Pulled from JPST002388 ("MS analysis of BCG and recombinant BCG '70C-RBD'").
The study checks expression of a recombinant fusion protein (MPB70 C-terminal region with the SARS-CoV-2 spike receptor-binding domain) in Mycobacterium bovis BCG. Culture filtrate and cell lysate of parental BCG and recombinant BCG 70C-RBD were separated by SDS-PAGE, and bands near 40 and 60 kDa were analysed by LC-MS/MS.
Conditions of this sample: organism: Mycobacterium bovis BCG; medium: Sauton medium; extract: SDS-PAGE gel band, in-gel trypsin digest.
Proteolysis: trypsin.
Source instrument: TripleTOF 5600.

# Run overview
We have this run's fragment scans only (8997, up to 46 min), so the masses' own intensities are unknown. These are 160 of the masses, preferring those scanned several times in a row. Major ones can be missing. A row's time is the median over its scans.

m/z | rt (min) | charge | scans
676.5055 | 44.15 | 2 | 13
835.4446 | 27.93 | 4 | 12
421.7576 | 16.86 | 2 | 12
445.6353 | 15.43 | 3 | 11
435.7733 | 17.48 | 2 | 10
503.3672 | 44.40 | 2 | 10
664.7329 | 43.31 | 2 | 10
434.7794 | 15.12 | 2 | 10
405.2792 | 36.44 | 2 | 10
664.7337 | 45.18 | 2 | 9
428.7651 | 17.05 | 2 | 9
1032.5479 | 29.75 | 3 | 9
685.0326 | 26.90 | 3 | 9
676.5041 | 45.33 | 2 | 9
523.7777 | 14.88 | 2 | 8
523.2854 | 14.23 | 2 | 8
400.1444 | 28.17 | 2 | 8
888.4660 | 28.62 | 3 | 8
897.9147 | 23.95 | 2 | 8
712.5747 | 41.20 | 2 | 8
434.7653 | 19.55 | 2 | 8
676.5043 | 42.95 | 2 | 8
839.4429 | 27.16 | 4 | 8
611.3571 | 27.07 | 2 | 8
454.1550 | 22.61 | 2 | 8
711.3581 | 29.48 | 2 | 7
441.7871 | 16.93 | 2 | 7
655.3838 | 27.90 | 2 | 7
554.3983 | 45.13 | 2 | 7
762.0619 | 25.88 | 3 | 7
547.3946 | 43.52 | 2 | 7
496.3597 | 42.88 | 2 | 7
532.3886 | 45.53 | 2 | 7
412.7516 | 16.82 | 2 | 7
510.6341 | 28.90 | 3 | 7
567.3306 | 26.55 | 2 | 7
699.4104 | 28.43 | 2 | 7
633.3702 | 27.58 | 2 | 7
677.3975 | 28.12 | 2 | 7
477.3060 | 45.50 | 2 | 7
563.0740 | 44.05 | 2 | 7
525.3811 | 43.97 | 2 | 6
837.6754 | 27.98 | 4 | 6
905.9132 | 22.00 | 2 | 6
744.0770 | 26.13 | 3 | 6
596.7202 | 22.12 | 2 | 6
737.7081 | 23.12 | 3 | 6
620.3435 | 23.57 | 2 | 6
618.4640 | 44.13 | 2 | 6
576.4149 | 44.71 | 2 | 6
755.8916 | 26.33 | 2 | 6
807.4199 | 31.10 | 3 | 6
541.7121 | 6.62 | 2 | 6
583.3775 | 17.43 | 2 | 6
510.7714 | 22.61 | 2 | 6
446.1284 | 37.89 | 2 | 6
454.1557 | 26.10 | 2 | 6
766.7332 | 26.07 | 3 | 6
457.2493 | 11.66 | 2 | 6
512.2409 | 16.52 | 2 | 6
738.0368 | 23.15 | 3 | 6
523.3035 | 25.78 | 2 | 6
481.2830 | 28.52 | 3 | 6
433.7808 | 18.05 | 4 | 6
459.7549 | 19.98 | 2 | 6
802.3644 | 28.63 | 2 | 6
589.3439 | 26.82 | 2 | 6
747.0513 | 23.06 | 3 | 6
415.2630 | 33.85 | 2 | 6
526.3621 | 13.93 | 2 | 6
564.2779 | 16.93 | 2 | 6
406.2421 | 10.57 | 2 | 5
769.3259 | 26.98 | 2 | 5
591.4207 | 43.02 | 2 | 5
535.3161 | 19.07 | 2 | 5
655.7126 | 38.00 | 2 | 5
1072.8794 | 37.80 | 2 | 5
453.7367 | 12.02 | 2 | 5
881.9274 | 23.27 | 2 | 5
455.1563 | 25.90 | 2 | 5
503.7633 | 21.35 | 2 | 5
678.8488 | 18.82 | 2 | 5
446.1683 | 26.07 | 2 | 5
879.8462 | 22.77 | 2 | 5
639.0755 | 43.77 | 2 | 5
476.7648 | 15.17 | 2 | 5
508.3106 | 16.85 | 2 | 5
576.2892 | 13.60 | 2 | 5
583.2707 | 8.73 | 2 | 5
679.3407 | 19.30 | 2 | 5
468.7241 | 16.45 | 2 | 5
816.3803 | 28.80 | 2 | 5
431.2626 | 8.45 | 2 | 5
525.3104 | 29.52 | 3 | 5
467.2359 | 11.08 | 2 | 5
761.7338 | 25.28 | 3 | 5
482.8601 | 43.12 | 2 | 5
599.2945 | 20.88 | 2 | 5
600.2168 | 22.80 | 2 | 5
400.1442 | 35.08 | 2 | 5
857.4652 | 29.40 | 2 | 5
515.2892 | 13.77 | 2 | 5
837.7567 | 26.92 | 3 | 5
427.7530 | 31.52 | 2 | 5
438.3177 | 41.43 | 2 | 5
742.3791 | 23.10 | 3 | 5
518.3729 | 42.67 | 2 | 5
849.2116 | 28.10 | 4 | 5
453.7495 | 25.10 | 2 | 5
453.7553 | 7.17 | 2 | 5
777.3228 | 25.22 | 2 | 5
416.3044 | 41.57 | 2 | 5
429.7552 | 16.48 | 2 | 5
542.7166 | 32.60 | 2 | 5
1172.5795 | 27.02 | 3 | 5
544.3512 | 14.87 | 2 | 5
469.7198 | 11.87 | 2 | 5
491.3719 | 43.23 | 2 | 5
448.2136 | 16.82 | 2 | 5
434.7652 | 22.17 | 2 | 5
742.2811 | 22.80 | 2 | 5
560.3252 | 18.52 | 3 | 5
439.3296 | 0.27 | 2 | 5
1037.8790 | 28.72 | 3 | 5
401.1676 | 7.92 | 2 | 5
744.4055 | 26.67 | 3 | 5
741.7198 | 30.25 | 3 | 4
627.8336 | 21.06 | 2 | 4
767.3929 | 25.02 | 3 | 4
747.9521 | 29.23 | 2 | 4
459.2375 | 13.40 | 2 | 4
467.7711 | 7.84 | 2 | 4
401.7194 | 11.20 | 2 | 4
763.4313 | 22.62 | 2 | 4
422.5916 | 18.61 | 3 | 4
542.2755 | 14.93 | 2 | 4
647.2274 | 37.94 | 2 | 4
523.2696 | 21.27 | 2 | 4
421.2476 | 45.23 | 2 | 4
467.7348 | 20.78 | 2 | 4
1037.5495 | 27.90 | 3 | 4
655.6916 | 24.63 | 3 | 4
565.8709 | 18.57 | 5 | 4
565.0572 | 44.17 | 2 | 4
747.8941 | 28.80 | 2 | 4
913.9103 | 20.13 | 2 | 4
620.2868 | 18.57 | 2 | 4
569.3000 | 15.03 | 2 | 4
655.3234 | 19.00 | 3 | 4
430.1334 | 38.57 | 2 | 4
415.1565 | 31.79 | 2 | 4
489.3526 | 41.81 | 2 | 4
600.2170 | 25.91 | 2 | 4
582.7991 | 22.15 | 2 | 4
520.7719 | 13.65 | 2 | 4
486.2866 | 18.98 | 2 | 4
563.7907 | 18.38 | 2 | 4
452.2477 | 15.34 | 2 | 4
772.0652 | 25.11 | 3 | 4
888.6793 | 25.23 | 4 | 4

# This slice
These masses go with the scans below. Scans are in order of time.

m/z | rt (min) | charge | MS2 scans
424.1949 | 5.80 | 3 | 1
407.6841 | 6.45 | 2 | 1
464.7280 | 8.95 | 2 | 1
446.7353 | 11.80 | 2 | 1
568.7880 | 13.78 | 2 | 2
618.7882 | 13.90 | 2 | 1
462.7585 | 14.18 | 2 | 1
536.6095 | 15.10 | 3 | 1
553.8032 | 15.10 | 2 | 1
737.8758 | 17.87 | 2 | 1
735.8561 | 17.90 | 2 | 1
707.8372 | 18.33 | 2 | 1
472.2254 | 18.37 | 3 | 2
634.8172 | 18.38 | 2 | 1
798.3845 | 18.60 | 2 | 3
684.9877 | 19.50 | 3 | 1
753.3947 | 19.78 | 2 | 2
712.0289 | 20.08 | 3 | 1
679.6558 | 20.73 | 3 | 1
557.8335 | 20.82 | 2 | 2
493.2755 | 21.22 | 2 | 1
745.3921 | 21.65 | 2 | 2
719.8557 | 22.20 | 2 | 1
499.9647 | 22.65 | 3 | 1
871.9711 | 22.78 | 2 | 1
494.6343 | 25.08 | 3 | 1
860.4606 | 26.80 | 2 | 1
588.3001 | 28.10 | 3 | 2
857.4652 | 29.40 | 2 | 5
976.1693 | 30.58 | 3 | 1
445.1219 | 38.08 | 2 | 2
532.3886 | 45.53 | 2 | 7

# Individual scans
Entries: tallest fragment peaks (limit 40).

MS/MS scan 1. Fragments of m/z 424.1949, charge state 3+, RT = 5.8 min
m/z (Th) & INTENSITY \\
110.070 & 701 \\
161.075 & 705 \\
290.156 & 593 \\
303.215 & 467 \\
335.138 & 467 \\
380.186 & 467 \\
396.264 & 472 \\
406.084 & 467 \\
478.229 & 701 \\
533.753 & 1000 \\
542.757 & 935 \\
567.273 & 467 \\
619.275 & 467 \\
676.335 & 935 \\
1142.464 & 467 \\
Assignments:
y2 +RK: 303.215
y5 +EED: 676.335
y8(2+) +AHA: 478.229
y9(2+) +E: 542.757
y9-H2O(2+): 533.753
imm(H): 110.070
Peptide: DAEAHAEEDRK
Probability correct: 90%

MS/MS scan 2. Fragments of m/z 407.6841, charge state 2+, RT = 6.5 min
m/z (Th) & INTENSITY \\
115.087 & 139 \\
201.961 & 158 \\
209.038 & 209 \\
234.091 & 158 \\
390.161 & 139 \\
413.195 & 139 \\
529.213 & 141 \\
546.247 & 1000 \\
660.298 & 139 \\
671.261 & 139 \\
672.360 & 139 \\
Assignments:
y5: 546.247
y6 +N: 660.298
y5-NH3: 529.213
Peptide: GPNPGC[Carbamidomethyl]GR
Probability correct: 90%

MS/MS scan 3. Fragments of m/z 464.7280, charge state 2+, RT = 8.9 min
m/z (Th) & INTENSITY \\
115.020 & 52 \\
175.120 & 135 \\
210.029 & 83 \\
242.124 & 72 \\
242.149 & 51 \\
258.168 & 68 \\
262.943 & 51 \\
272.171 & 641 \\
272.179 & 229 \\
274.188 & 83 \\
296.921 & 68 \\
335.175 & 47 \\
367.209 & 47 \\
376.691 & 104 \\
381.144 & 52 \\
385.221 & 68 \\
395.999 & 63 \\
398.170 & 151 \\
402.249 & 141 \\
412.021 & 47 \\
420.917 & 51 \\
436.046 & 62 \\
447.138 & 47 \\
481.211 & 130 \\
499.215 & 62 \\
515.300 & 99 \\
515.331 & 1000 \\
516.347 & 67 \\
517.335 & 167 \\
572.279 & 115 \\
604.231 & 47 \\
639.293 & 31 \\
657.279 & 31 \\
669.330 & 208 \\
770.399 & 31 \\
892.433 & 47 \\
Assignments:
y1 +R: 175.120
y2 +P: 272.171
y5 +NAD: 572.279
y6 +P: 669.330
y6(2+): 335.175
b7: 657.279
y7-H2O(2+): 376.691
internal PNAD: 398.170
Peptide: ASTPNADPR
Probability correct: 95%

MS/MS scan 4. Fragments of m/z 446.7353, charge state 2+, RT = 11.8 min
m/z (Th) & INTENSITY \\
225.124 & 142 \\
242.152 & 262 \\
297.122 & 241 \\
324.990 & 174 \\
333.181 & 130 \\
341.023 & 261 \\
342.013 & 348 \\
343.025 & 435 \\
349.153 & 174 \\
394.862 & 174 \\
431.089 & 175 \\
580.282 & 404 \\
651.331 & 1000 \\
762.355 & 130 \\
Assignments: nothing assigned
Peptide: none found

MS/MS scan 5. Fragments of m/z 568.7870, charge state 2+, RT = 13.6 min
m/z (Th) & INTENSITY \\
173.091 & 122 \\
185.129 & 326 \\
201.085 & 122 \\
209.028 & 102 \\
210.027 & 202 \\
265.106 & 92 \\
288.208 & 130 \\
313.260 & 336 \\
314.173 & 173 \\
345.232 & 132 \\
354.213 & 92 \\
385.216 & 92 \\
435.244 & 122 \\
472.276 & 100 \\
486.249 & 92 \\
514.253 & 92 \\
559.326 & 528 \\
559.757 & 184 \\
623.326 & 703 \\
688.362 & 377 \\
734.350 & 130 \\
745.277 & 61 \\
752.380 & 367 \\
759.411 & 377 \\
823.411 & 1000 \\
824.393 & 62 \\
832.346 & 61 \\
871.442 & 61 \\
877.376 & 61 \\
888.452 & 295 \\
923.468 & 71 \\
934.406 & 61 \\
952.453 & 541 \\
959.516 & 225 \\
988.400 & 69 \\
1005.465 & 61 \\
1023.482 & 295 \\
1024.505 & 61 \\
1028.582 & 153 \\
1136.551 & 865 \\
Assignments:
y2 +IR: 288.208
y3 +M[Oxidation]: 435.244
y5 +ST: 623.326
y6 +E: 752.380
y7 +A: 823.411
y8 +E: 952.453
y9 +A: 1023.482
b2 +LA: 185.129
b3 +E: 314.173
b4 +A: 385.216
b5 +E: 514.253
y5-CH4SO: 559.326
y6-H2O: 734.350
y7-CH4SO: 759.411
y8-CH4SO: 888.452
y9-H2O: 1005.465
Peptide: LAEAESTM[Oxidation]IR
Probability correct: 99%

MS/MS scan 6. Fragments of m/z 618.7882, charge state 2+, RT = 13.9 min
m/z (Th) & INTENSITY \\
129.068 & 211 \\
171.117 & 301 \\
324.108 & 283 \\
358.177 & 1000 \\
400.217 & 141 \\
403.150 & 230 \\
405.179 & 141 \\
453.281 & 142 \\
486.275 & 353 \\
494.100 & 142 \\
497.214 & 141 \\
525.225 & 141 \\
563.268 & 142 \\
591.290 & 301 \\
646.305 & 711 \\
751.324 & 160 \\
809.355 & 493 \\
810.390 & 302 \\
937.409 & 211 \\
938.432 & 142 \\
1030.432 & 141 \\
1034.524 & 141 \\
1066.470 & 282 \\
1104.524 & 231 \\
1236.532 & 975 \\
Assignments:
y4: 358.177
y5 +K: 486.275
y6 +C[Carbamidomethyl]: 646.305
y7 +Y: 809.355
y7(2+): 405.179
y8 +Q: 937.409
y9 +E: 1066.470
b2 +GI: 171.117
b5 +EQY: 591.290
b6 +C[Carbamidomethyl]: 751.324
b10: 1104.524
y9-NH3(2+): 525.225
internal GA: 129.068
Peptide: GIEQYC[Carbamidomethyl]KPGAN
Probability correct: 99%

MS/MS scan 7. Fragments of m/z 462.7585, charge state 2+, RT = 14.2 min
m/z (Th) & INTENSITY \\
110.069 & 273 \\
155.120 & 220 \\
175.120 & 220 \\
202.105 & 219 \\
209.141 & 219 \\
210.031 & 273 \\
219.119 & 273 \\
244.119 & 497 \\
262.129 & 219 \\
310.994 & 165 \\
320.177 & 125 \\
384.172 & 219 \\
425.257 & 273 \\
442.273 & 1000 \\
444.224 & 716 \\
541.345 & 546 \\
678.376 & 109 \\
Assignments:
y1 +R: 175.120
y4 +PLG: 442.273
y5 +V: 541.345
b3 +M[Oxidation]VH: 384.172
y4-NH3: 425.257
a2: 219.119
imm(H): 110.069
Peptide: M[Oxidation]VHVPLGR
Probability correct: 90%

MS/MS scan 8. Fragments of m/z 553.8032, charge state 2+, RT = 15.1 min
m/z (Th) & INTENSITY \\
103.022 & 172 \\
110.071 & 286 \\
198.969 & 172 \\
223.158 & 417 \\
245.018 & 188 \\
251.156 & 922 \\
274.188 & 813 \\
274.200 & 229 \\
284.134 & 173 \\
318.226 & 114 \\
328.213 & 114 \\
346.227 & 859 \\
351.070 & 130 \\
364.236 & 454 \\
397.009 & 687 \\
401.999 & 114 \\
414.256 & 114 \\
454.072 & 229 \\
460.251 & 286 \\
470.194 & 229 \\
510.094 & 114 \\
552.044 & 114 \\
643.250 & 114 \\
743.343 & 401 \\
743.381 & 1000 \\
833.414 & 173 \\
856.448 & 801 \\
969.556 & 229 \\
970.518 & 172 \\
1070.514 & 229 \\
Assignments:
y2 +VR: 274.188
y4 +AD: 460.251
y7 +PAD: 743.381
y8 +I: 856.448
b3 +HLI: 364.236
b8: 833.414
b3-H2O: 346.227
a2: 223.158
imm(H): 110.071
Peptide: HLIPADADVR
Probability correct: 90%

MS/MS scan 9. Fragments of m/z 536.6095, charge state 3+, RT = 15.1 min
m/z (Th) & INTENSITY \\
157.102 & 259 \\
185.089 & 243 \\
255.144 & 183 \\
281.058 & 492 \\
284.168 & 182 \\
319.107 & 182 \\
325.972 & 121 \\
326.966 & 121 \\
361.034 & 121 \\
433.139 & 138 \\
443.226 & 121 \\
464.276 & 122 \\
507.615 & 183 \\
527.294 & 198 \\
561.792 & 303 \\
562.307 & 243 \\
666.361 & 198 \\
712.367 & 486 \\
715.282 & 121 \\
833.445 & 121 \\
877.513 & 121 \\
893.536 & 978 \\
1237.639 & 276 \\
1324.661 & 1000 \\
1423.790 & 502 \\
Assignments:
y5: 527.294
y8 +PLR: 893.536
y12: 1237.639
y13 +S: 1324.661
y14(2+) +V: 712.367
b2 +SP: 185.089
b8: 715.282
y2-NH3: 255.144
y6-NH3: 666.361
Peptide: SPVSDGGDPLRPASPR
Probability correct: 90%

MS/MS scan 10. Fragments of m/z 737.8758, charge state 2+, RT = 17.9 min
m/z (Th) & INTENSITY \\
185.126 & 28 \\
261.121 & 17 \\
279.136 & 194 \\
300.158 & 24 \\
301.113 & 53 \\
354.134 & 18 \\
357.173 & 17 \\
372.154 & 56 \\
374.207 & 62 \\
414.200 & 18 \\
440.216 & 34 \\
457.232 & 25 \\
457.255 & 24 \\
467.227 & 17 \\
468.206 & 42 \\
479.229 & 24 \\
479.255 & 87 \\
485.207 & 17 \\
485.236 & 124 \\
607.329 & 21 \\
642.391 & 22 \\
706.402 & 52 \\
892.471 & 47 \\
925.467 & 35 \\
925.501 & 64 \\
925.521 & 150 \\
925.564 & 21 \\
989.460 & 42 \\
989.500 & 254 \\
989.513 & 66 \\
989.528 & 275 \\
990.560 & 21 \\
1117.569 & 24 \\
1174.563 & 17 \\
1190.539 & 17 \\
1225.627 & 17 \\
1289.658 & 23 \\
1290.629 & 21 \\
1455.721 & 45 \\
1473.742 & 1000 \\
Assignments: nothing assigned
Peptide: unknown

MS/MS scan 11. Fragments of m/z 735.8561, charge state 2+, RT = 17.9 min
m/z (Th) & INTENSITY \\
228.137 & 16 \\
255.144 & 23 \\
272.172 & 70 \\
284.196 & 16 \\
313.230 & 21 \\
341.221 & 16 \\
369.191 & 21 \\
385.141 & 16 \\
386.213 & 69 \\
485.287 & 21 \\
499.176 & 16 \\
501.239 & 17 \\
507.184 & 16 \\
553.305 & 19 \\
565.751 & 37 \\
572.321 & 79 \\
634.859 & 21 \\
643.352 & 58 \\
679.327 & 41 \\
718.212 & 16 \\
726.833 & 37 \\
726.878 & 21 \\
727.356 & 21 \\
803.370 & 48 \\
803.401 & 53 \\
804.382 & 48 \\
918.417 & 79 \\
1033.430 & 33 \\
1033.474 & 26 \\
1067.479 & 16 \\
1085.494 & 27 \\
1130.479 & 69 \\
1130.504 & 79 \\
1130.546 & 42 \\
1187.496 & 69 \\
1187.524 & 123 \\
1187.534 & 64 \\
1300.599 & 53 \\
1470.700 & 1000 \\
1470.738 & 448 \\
Assignments:
y2 +PR: 272.172
y3 +N: 386.213
y4 +V: 485.287
y5 +S: 572.321
y6 +A: 643.352
y7 +C[Carbamidomethyl]: 803.370
y8 +D: 918.417
y9 +D: 1033.430
y10 +P: 1130.479
y10(2+): 565.751
y11 +G: 1187.524
y12 +I: 1300.599
b3 +LGI: 284.196
b4 +G: 341.221
b6 +PD: 553.305
b11: 1085.494
y2-NH3: 255.144
y3-NH3: 369.191
b11-H2O: 1067.479
parent: 1470.700
internal GIG: 228.137
Peptide: LGIGPDDC[Carbamidomethyl]ASVNPR
Probability correct: 99%

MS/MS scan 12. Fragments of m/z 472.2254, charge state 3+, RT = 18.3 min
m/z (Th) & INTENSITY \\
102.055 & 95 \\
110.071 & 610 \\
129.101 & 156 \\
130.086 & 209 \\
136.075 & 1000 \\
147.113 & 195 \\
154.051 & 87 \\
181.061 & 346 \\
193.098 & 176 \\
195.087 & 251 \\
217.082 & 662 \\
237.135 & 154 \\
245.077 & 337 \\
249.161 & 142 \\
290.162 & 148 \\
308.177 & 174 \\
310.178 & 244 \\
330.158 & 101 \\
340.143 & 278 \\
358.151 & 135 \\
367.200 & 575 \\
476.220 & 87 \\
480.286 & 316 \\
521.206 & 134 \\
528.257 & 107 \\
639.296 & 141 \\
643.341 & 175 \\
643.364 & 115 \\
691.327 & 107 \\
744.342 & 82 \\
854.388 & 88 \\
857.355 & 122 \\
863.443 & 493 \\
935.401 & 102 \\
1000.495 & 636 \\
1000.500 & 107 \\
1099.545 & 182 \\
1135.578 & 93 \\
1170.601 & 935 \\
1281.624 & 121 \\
Assignments:
y1 +K: 147.113
y2 +Y: 310.178
y3 +G: 367.200
y4 +I: 480.286
y5 +Y: 643.341
y7 +GY: 863.443
y8 +H: 1000.495
y9 +V: 1099.545
y10 +A: 1170.601
b2 +DE: 245.077
b8: 935.401
y1-NH3: 130.086
y11-H2O: 1281.624
a2: 217.082
internal HG: 195.087
internal VH: 237.135
internal HGY: 358.151
imm(E): 102.055
imm(H): 110.071
imm(Y): 136.075
Peptide: DEAVHGYYIGYK
Probability correct: 99%

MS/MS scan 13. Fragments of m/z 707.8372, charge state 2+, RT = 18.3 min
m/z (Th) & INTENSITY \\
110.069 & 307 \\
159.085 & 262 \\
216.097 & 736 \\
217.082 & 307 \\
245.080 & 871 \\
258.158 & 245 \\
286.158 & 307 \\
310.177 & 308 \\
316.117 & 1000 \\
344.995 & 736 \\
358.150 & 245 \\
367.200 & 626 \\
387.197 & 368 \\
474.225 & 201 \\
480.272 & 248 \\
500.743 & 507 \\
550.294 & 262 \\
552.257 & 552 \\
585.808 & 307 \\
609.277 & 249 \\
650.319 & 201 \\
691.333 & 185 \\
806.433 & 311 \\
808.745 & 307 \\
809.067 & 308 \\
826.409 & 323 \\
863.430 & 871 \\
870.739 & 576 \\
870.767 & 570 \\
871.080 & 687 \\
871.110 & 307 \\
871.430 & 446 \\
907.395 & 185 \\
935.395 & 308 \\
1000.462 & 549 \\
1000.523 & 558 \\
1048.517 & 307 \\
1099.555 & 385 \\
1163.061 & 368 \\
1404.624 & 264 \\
Same neutral mass as scan 12, in a different charge state and at about the same time. Shared peaks include scan 12's b2, b8, y2, y3, y7 and y9.
Assignments:
y2 +YK: 310.177
y3 +G: 367.200
y4 +I: 480.272
y7 +GYY: 863.430
y8(2+) +H: 500.743
y9 +V: 1099.555
y10(2+) +A: 585.808
y11(2+) +E: 650.319
b2 +DE: 245.080
b3 +A: 316.117
b8: 935.395
a2: 217.082
a8: 907.395
internal HGY: 358.150
imm(H): 110.069
Peptide: DEAVHGYYIGYK
Probability correct: 99%

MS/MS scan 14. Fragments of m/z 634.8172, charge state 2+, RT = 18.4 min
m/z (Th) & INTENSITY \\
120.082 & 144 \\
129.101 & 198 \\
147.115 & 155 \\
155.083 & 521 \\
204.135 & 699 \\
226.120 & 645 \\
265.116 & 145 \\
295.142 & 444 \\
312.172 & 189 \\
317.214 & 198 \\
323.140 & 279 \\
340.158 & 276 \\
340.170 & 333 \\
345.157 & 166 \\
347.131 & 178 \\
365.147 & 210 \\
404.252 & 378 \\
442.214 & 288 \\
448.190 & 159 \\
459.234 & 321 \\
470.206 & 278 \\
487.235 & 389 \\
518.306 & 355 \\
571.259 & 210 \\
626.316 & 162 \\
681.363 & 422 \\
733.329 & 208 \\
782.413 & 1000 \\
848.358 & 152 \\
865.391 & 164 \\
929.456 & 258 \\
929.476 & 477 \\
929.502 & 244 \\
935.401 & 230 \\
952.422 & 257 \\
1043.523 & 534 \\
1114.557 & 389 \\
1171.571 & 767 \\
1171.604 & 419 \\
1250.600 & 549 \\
Assignments:
y1 +K: 147.115
y2 +G: 204.135
y3 +I: 317.214
y4 +S: 404.252
y5 +N: 518.306
y6 +Y: 681.363
y7 +T: 782.413
y8 +F: 929.476
y9 +N: 1043.523
y10 +A: 1114.557
y11 +G: 1171.571
b2 +PG: 155.083
b3 +A: 226.120
b4 +N: 340.158
b5 +F: 487.235
b8 +TYN: 865.391
b9 +S: 952.422
b4-NH3: 323.140
b5-NH3: 470.206
b6-NH3: 571.259
b7-H2O: 733.329
b8-NH3: 848.358
b9-NH3: 935.401
a5: 459.234
parent-NH3(2+): 626.316
internal YNS: 365.147
imm(F): 120.082
Peptide: PGANFTYNSIGK
Probability correct: 99%

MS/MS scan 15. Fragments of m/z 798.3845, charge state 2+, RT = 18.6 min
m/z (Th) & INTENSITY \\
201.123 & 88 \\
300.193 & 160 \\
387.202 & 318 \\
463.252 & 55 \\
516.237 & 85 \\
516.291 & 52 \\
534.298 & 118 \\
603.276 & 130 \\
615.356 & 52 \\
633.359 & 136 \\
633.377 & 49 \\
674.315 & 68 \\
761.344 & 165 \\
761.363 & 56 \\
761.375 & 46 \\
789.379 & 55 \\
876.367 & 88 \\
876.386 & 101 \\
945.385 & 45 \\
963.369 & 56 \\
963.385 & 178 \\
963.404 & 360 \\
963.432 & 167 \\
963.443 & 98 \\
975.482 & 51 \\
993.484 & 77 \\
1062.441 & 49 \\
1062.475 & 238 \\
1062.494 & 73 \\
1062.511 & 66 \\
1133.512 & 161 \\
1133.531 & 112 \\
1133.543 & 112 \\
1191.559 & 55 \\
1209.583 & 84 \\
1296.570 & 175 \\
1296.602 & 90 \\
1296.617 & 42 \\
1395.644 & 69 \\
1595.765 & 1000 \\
Assignments:
y3 +PDR: 387.202
y4 +E: 516.237
y5 +S: 603.276
y6 +A: 674.315
y7 +S: 761.344
y8 +D: 876.367
y9 +S: 963.404
y10 +V: 1062.475
y11 +A: 1133.512
y12 +Y: 1296.570
y13 +V: 1395.644
b2 +SL: 201.123
b3 +V: 300.193
b4 +Y: 463.252
b5 +A: 534.298
b6 +V: 633.359
b10: 993.484
b12 +SE: 1209.583
y9-H2O: 945.385
b5-H2O: 516.291
b6-H2O: 615.356
b10-H2O: 975.482
b11-H2O: 1062.511
b12-H2O: 1191.559
parent-H2O(2+): 789.379
parent: 1595.765
Peptide: SLVYAVSDSASEPDR
Probability correct: 99%

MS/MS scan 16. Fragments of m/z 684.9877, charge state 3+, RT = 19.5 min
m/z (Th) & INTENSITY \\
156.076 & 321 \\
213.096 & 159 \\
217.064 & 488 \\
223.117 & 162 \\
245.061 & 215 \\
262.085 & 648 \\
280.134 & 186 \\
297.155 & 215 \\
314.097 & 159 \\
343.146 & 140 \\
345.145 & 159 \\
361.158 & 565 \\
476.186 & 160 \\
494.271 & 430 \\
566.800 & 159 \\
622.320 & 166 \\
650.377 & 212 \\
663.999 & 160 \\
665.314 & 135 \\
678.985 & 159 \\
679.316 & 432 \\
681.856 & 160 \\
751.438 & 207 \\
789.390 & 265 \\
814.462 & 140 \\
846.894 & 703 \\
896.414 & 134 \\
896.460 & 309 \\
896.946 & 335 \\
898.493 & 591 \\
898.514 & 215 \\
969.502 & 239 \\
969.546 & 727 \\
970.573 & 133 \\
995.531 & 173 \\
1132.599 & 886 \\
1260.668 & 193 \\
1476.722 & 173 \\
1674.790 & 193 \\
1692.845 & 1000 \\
Assignments:
y1 +H: 156.076
y2 +G: 213.096
y5 +PIA: 494.271
y6 +R: 650.377
y8 +FT: 898.493
y10 +YA: 1132.599
y10(2+): 566.800
y11 +Q: 1260.668
y13 +DT: 1476.722
y14(2+) +T: 789.390
y15(2+) +D: 846.894
b2 +M[Oxidation]N: 262.085
b3 +V: 361.158
b4 +D: 476.186
y11-NH3(2+): 622.320
y15-H2O: 1674.790
b2-NH3: 245.061
b3-CH4SO: 297.155
b3-H2O: 343.146
parent-H2O(3+): 678.985
parent-NH3(3+): 679.316
Peptide: M[Oxidation]NVDTDTQYAFTRPIAGH
Probability correct: 99%

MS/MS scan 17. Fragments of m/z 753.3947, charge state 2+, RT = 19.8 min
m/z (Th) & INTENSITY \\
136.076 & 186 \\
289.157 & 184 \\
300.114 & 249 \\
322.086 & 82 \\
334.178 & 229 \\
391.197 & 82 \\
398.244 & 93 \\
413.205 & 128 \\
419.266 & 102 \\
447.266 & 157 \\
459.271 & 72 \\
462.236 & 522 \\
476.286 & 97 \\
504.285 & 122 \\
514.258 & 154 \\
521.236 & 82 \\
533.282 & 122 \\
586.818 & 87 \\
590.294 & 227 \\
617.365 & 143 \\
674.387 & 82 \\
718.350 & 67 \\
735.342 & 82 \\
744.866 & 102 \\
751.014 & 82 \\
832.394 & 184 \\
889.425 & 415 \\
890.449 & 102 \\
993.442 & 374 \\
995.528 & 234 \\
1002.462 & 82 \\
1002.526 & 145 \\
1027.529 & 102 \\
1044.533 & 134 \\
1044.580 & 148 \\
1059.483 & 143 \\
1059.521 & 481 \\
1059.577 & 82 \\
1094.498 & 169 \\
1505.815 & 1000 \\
Assignments:
y4: 462.236
y5 +A: 533.282
y6 +G: 590.294
y7 +Q: 718.350
y8 +N: 832.394
y9 +G: 889.425
y11 +GL: 1059.521
y12(2+) +I: 586.818
b3 +LGY: 334.178
b4 +I: 447.266
b5 +G: 504.285
b6 +L: 617.365
b7 +G: 674.387
b11: 1044.533
y11-CH4SO: 995.528
b11-NH3: 1027.529
a4: 419.266
a5: 476.286
parent-NH3(2+): 744.866
internal GYIG: 391.197
imm(Y): 136.076
Peptide: LGYIGLGNQGAPM[Oxidation]AK
Probability correct: 99%

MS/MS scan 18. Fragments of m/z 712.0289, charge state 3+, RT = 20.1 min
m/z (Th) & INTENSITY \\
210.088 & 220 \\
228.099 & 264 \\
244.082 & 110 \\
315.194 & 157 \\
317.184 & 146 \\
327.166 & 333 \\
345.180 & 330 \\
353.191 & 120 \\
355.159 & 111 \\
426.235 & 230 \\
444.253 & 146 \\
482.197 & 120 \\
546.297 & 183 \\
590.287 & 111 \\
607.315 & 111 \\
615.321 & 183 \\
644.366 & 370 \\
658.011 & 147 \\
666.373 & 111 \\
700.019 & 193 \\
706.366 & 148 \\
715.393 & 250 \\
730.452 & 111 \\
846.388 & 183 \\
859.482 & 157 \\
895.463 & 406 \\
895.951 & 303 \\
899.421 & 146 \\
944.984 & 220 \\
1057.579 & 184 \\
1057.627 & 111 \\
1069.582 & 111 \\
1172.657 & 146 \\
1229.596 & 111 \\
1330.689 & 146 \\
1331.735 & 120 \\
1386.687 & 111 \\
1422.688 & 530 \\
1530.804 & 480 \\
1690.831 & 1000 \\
Assignments:
y6: 644.366
y10: 1057.579
y12(2+) +GN[Deamidated]: 615.321
y13 +T: 1330.689
y14(2+) +V: 715.393
y15 +T: 1530.804
y16 +C[Carbamidomethyl]: 1690.831
y17(2+) +V: 895.463
y18(2+) +V: 944.984
b4: 345.180
b5 +V: 444.253
b3-H2O: 228.099
b4-H2O: 327.166
b5-H2O: 426.235
b13-H2O: 1229.596
a4: 317.184
parent-NH3(3+): 706.366
Peptide: GSTVVC[Carbamidomethyl]TVTGN[Deamidated]GLKDPDTALK
Probability correct: 85%

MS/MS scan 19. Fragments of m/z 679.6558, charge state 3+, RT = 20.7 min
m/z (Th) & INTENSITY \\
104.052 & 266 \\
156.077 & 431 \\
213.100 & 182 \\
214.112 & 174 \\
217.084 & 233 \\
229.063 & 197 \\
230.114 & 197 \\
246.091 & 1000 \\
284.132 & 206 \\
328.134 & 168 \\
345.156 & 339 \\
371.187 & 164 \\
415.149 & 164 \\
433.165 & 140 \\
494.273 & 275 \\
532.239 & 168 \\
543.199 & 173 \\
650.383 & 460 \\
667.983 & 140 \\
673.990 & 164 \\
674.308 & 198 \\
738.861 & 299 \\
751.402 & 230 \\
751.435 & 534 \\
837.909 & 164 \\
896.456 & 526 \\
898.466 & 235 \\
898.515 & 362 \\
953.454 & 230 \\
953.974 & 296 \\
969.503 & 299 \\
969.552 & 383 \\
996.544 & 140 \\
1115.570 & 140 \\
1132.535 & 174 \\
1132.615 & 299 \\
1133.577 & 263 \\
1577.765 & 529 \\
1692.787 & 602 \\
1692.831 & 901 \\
Relative to scan 16, this peptide measures about 16.00 Da lighter. Shared peaks include that scan's y1, y2, y5 and y6. Moved by the same mass: scan 16's b2 to 246.091, b3 to 345.156.
Assignments:
y1 +H: 156.077
y2 +G: 213.100
y3 +A: 284.132
y5 +PI: 494.273
y6 +R: 650.383
y7 +T: 751.435
y13(2+): 738.861
y14 +T: 1577.765
y15 +D: 1692.787
y17(2+) +NV: 953.454
b2 +MN: 246.091
b3 +V: 345.156
y10-NH3: 1115.570
y15-H2O(2+): 837.909
b2-NH3: 229.063
b3-NH3: 328.134
parent-NH3(3+): 673.990
internal DT: 217.084
internal TQ: 230.114
imm(M): 104.052
Peptide: MNVDTDTQYAFTRPIAGH
Probability correct: 99%

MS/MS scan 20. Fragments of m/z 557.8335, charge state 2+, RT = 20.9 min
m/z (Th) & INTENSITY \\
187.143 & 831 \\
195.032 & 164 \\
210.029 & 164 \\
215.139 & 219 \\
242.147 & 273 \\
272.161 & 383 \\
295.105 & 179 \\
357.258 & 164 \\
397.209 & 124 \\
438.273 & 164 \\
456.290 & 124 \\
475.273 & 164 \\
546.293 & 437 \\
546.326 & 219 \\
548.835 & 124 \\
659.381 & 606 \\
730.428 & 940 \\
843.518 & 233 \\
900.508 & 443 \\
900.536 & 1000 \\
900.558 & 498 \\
Assignments:
y4: 475.273
y5 +A: 546.293
y6 +L: 659.381
y7 +A: 730.428
y8 +L: 843.518
y9 +G: 900.536
b2 +TI: 215.139
b3 +G: 272.161
b5 +LA: 456.290
b5-H2O: 438.273
a2: 187.143
parent-H2O(2+): 548.835
Peptide: TIGLALAQATR
Probability correct: 99%

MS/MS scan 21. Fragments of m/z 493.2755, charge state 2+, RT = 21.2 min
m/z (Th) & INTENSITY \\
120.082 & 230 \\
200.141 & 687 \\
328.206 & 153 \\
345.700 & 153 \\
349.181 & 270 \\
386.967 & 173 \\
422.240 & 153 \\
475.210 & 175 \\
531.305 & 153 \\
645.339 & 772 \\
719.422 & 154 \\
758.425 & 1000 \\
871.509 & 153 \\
Assignments:
y6: 645.339
y7 +L: 758.425
y8 +L: 871.509
a2: 200.141
Peptide: NLLDAVQGR
Probability correct: 90%

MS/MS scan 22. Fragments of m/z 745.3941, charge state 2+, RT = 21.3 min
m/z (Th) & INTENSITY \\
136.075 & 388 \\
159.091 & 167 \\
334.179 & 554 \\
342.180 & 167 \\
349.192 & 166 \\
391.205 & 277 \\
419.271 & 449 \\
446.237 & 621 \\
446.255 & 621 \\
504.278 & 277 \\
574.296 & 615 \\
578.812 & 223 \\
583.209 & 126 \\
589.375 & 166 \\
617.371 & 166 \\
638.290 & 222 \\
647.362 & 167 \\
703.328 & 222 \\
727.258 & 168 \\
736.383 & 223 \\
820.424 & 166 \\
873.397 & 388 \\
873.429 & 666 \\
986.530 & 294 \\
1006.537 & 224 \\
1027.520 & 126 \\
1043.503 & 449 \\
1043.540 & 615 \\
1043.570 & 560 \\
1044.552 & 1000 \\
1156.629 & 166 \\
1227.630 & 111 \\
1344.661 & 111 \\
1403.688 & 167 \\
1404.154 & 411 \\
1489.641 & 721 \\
Relative to scan 17, this peptide measures about 16.00 Da lighter. The peaks in common include scan 17's b3, b5, b6 and b11. Shifted by that mass, divided by the ion's charge: scan 17's y4 to 446.237, y6 to 574.296, y9 to 873.429, y11 to 1043.540, y12(2+) to 578.812.
Assignments:
y3 +MAK: 349.192
y4 +P: 446.237
y6 +GA: 574.296
y9 +GNQ: 873.429
y10 +L: 986.530
y11 +G: 1043.540
y12 +I: 1156.629
y12(2+): 578.812
b3 +LGY: 334.179
b5 +IG: 504.278
b6 +L: 617.371
b11: 1044.552
b11-NH3: 1027.520
a6: 589.375
parent-H2O(2+): 736.383
internal GLGN: 342.180
imm(Y): 136.075
Peptide: LGYIGLGNQGAPMAK
Probability correct: 99%

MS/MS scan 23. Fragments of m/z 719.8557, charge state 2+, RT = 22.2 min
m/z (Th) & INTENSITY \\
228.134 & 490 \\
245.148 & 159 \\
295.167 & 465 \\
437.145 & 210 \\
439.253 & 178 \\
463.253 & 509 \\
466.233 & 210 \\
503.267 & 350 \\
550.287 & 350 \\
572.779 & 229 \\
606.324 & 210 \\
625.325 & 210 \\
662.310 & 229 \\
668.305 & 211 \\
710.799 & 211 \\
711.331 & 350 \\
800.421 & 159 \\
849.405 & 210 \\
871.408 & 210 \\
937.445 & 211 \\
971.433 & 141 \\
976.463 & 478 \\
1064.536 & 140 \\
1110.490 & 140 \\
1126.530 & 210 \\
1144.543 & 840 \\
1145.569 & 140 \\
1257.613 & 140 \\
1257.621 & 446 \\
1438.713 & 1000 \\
Assignments:
y2 +LY: 295.167
y4 +PA: 463.253
y5 +S: 550.287
y9: 849.405
b2 +VQ: 228.134
b4 +FQ: 503.267
b10: 976.463
b12 +PA: 1144.543
b13 +L: 1257.621
b9-H2O: 871.408
b12-H2O: 1126.530
parent-NH3(2+): 711.331
Peptide: VQFQSGGANSPALY
Probability correct: 99%

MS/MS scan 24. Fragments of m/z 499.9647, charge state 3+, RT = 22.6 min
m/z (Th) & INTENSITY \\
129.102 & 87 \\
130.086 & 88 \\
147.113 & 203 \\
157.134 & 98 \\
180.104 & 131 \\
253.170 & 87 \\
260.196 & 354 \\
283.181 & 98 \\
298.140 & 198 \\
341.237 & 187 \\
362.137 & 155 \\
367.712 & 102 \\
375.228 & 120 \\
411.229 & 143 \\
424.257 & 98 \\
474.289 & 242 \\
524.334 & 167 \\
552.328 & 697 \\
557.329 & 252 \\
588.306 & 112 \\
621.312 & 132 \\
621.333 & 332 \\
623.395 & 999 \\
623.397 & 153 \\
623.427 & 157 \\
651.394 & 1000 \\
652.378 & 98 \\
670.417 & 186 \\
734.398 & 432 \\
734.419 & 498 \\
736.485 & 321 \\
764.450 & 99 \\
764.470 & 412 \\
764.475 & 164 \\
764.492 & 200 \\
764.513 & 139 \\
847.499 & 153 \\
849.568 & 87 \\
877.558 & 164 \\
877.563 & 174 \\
Assignments:
y1 +K: 147.113
y2 +I: 260.196
y3 +D: 375.228
y4 +V: 474.289
y5 +M[Oxidation]: 621.333
y6 +L: 734.419
y6(2+): 367.712
y7 +L: 847.499
y7(2+): 424.257
b6: 552.328
b7 +V: 651.394
b8 +L: 764.475
b9 +L: 877.563
y1-H2O: 129.102
y1-NH3: 130.086
y5-CH4SO: 557.329
y6-CH4SO: 670.417
a2: 157.134
a6: 524.334
a7: 623.397
a8: 736.485
a9: 849.568
internal M[Oxidation]VD: 362.137
Peptide: ALRPGGVLLM[Oxidation]VDIK
Probability correct: 99%

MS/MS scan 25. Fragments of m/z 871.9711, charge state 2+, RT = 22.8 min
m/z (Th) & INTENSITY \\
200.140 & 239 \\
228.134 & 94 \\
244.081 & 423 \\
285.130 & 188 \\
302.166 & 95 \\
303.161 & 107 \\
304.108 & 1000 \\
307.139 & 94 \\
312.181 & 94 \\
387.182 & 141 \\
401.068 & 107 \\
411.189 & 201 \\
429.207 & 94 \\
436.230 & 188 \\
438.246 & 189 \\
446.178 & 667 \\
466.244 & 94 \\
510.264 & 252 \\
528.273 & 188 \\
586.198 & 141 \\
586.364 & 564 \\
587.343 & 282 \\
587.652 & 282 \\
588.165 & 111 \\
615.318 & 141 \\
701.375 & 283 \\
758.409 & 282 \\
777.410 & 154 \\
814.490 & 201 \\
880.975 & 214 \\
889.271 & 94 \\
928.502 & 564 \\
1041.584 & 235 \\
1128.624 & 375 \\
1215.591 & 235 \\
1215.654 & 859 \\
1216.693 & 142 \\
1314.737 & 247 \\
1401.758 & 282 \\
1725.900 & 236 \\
Assignments:
y6: 586.364
y7 +D: 701.375
y9 +NL: 928.502
y10 +L: 1041.584
y11 +S: 1128.624
y12 +S: 1215.654
y13 +V: 1314.737
y14 +S: 1401.758
y15(2+) +N: 758.409
b2 +NL: 228.134
b4 +NS: 429.207
b5 +V: 528.273
b6 +S: 615.318
b5-H2O: 510.264
a2: 200.140
Peptide: NLNSVSSLNLDGPTLAK
Probability correct: 99%

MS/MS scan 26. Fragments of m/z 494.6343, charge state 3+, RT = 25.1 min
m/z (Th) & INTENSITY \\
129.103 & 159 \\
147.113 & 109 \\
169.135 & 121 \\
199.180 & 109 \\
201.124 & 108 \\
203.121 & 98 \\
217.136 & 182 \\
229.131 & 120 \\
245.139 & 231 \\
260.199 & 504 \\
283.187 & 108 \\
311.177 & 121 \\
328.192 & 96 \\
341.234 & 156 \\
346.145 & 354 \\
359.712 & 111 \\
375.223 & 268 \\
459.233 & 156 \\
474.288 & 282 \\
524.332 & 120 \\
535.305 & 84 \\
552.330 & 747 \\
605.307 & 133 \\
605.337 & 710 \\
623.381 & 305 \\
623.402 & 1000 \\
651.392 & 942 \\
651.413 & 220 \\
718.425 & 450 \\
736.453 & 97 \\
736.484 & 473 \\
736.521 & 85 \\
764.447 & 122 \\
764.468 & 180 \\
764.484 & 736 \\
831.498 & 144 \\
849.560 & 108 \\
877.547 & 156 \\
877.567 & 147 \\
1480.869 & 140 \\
Against scan 24, the neutral mass is about 15.99 Da lighter. Shared peaks include that scan's b6, b7, b8, b9, y1, y2, y3 and y4. Shifted by that mass, divided by the ion's charge: scan 24's y5 to 605.337, y6 to 718.425, y6(2+) to 359.712, y7 to 831.498.
Assignments:
y1 +K: 147.113
y2 +I: 260.199
y3 +D: 375.223
y4 +V: 474.288
y5 +M: 605.337
y6 +L: 718.425
y6(2+): 359.712
y7 +L: 831.498
b3 +ALR: 341.234
b6 +PGG: 552.330
b7 +V: 651.392
b8 +L: 764.484
b9 +L: 877.567
y1-H2O: 129.103
b6-NH3: 535.305
a6: 524.332
a7: 623.402
a8: 736.484
internal MVD: 346.145
internal LMVD: 459.233
Peptide: ALRPGGVLLMVDIK
Probability correct: 99%

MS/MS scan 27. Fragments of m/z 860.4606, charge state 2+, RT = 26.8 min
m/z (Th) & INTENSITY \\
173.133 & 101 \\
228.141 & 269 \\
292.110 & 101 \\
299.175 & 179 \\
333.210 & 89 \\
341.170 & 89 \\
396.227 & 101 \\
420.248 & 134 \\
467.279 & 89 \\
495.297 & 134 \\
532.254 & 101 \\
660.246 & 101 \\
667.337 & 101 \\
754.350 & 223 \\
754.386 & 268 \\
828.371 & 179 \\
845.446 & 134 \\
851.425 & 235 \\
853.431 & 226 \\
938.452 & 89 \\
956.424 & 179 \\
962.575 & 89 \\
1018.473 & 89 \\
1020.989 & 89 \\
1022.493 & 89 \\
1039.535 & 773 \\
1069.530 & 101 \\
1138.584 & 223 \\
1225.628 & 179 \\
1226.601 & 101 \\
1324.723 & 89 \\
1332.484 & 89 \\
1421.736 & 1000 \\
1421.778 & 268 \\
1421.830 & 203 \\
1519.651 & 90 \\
Assignments:
y5: 667.337
y6 +S: 754.386
y7 +V: 853.431
y8 +W: 1039.535
y9 +V: 1138.584
y10 +S: 1225.628
y11 +V: 1324.723
y12 +P: 1421.736
b4: 299.175
b5 +P: 396.227
b6 +V: 495.297
y8-NH3: 1022.493
Peptide: GGIAPVSVWVSTEYVR
Probability correct: 99%

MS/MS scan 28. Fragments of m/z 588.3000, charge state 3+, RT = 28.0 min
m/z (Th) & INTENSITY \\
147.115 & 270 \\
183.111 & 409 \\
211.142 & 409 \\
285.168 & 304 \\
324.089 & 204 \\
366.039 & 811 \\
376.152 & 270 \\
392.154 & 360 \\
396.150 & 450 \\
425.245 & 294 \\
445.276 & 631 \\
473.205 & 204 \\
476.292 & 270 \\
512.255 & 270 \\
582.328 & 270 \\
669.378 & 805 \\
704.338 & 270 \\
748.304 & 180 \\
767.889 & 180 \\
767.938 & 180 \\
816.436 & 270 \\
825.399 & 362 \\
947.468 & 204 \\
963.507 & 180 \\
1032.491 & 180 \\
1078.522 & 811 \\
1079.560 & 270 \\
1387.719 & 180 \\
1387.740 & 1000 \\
Assignments:
y1 +K: 147.115
y5: 445.276
y6 +H: 582.328
y7 +S: 669.378
y8 +F: 816.436
y9 +F: 963.507
y10 +D: 1078.522
y13 +PLV: 1387.740
y14(2+) +M[Oxidation]: 767.889
y15(2+) +D: 825.399
b3 +LDM[Oxidation]: 376.152
b4 +P: 473.205
b8: 947.468
Peptide: LDM[Oxidation]PLVDFFSHGGALK
Probability correct: 99%

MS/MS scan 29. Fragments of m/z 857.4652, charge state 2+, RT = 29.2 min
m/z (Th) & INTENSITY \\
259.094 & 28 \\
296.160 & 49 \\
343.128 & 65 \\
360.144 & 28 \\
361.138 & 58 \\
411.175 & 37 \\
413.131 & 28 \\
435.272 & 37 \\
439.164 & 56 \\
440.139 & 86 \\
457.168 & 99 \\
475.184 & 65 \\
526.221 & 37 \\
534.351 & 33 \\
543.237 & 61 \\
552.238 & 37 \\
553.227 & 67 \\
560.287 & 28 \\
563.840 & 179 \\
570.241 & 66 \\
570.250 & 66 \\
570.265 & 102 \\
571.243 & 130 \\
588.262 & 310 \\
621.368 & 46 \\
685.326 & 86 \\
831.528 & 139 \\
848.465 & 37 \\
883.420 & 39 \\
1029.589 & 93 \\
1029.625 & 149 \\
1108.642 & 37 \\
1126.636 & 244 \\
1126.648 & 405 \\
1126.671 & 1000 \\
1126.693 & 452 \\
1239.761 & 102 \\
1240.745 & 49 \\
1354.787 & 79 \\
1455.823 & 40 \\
Assignments:
y3 +IFR: 435.272
y4 +V: 534.351
y5 +S: 621.368
y7 +PI: 831.528
y9 +PT: 1029.625
y10 +P: 1126.671
y10(2+): 563.840
y11 +L: 1239.761
y12 +D: 1354.787
y13 +T: 1455.823
b4: 360.144
b5 +D: 475.184
b6 +L: 588.262
b7 +P: 685.326
b9 +PT: 883.420
y10-H2O: 1108.642
b4-NH3: 343.128
b5-H2O: 457.168
b6-H2O: 570.250
b6-NH3: 571.243
parent-H2O(2+): 848.465
internal PPT: 296.160
internal SGTD: 361.138
Peptide: NSGTDLPPTPISVIFR
Probability correct: 99%

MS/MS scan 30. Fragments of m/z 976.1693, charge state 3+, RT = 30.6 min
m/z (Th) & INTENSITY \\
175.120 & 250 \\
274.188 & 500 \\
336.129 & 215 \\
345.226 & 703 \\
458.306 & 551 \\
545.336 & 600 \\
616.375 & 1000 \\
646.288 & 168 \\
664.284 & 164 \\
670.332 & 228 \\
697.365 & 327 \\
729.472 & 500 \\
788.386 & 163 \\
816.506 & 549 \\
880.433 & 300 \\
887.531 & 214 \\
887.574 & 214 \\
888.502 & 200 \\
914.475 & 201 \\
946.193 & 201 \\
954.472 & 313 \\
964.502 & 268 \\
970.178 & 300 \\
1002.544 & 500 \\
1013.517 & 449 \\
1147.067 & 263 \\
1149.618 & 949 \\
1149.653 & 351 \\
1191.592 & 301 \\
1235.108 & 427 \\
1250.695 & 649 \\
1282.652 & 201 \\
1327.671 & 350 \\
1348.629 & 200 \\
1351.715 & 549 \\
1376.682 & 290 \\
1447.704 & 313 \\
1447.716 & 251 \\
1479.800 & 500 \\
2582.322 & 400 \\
Assignments:
y1 +R: 175.120
y2 +V: 274.188
y3 +A: 345.226
y4 +L: 458.306
y5 +S: 545.336
y6 +A: 616.375
y7 +L: 729.472
y8 +S: 816.506
y9 +A: 887.531
y10 +D: 1002.544
y11 +F: 1149.618
y12 +T: 1250.695
y13 +T: 1351.715
y15 +GA: 1479.800
b10: 914.475
b11 +V: 1013.517
b14 +YDG: 1348.629
b15 +V: 1447.704
b8-H2O: 697.365
parent-H2O(3+): 970.178
Peptide: ELTGGTGVQAVYDGVGATTFDASLASLAVR
Probability correct: 99%

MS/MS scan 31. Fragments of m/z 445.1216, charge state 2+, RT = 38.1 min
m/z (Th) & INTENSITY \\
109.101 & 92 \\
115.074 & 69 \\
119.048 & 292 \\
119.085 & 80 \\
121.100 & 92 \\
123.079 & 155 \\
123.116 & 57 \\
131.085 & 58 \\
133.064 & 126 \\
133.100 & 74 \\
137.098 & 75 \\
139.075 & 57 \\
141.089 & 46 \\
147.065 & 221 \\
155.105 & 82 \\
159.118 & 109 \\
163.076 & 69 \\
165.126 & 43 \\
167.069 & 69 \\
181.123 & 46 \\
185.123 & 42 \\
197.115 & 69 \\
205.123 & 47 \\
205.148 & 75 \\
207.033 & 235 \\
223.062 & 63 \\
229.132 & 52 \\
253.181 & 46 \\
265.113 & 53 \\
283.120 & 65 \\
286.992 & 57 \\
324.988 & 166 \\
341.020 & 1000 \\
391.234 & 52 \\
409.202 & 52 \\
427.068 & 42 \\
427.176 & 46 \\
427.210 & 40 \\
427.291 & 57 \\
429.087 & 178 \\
Assignments: nothing assigned
Peptide: unidentified

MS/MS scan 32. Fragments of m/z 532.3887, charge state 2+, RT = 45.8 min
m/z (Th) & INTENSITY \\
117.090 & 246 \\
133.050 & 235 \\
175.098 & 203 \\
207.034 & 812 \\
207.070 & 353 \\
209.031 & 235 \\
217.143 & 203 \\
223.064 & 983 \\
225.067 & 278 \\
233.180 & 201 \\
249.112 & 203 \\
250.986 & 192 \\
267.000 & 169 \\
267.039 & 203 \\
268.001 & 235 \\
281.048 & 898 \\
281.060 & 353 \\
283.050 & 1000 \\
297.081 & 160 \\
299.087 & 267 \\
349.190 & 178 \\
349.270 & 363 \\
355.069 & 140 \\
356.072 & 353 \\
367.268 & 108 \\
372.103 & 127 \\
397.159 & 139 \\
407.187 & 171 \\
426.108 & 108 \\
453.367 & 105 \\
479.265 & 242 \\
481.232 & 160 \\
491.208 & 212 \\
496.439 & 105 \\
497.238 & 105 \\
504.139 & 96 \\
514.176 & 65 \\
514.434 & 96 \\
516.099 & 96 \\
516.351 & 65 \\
Assignments: nothing assigned
Peptide: no confident match

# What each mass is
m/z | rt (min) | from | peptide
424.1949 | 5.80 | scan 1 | DAEAHAEEDRK
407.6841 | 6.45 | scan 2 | GPNPGC[Carbamidomethyl]GR
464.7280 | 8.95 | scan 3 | ASTPNADPR
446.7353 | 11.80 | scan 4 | no label
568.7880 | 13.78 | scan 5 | LAEAESTM[Oxidation]IR
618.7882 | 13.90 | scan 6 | GIEQYC[Carbamidomethyl]KPGAN
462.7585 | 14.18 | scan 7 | M[Oxidation]VHVPLGR
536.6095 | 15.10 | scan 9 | SPVSDGGDPLRPASPR
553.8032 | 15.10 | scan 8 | HLIPADADVR
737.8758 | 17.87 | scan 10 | no label
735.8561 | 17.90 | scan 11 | LGIGPDDC[Carbamidomethyl]ASVNPR
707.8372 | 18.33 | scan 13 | DEAVHGYYIGYK
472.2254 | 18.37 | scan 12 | DEAVHGYYIGYK
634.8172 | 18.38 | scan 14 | PGANFTYNSIGK
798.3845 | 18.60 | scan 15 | SLVYAVSDSASEPDR
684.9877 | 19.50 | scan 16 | M[Oxidation]NVDTDTQYAFTRPIAGH
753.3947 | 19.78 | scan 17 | LGYIGLGNQGAPM[Oxidation]AK
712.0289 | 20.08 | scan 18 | GSTVVC[Carbamidomethyl]TVTGN[Deamidated]GLKDPDTALK
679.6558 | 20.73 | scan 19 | MNVDTDTQYAFTRPIAGH
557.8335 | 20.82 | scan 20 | TIGLALAQATR
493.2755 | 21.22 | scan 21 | NLLDAVQGR
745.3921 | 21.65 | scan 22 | LGYIGLGNQGAPMAK
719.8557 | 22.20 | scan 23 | VQFQSGGANSPALY
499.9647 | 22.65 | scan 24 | ALRPGGVLLM[Oxidation]VDIK
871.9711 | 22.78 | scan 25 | NLNSVSSLNLDGPTLAK
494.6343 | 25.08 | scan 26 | ALRPGGVLLMVDIK
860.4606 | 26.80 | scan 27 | GGIAPVSVWVSTEYVR
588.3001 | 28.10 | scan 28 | LDM[Oxidation]PLVDFFSHGGALK
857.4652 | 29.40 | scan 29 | NSGTDLPPTPISVIFR
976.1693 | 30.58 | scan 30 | ELTGGTGVQAVYDGVGATTFDASLASLAVR
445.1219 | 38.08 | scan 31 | no label
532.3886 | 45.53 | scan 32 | likely a PEG-type polymer or detergent, in a series with steps of C2H4O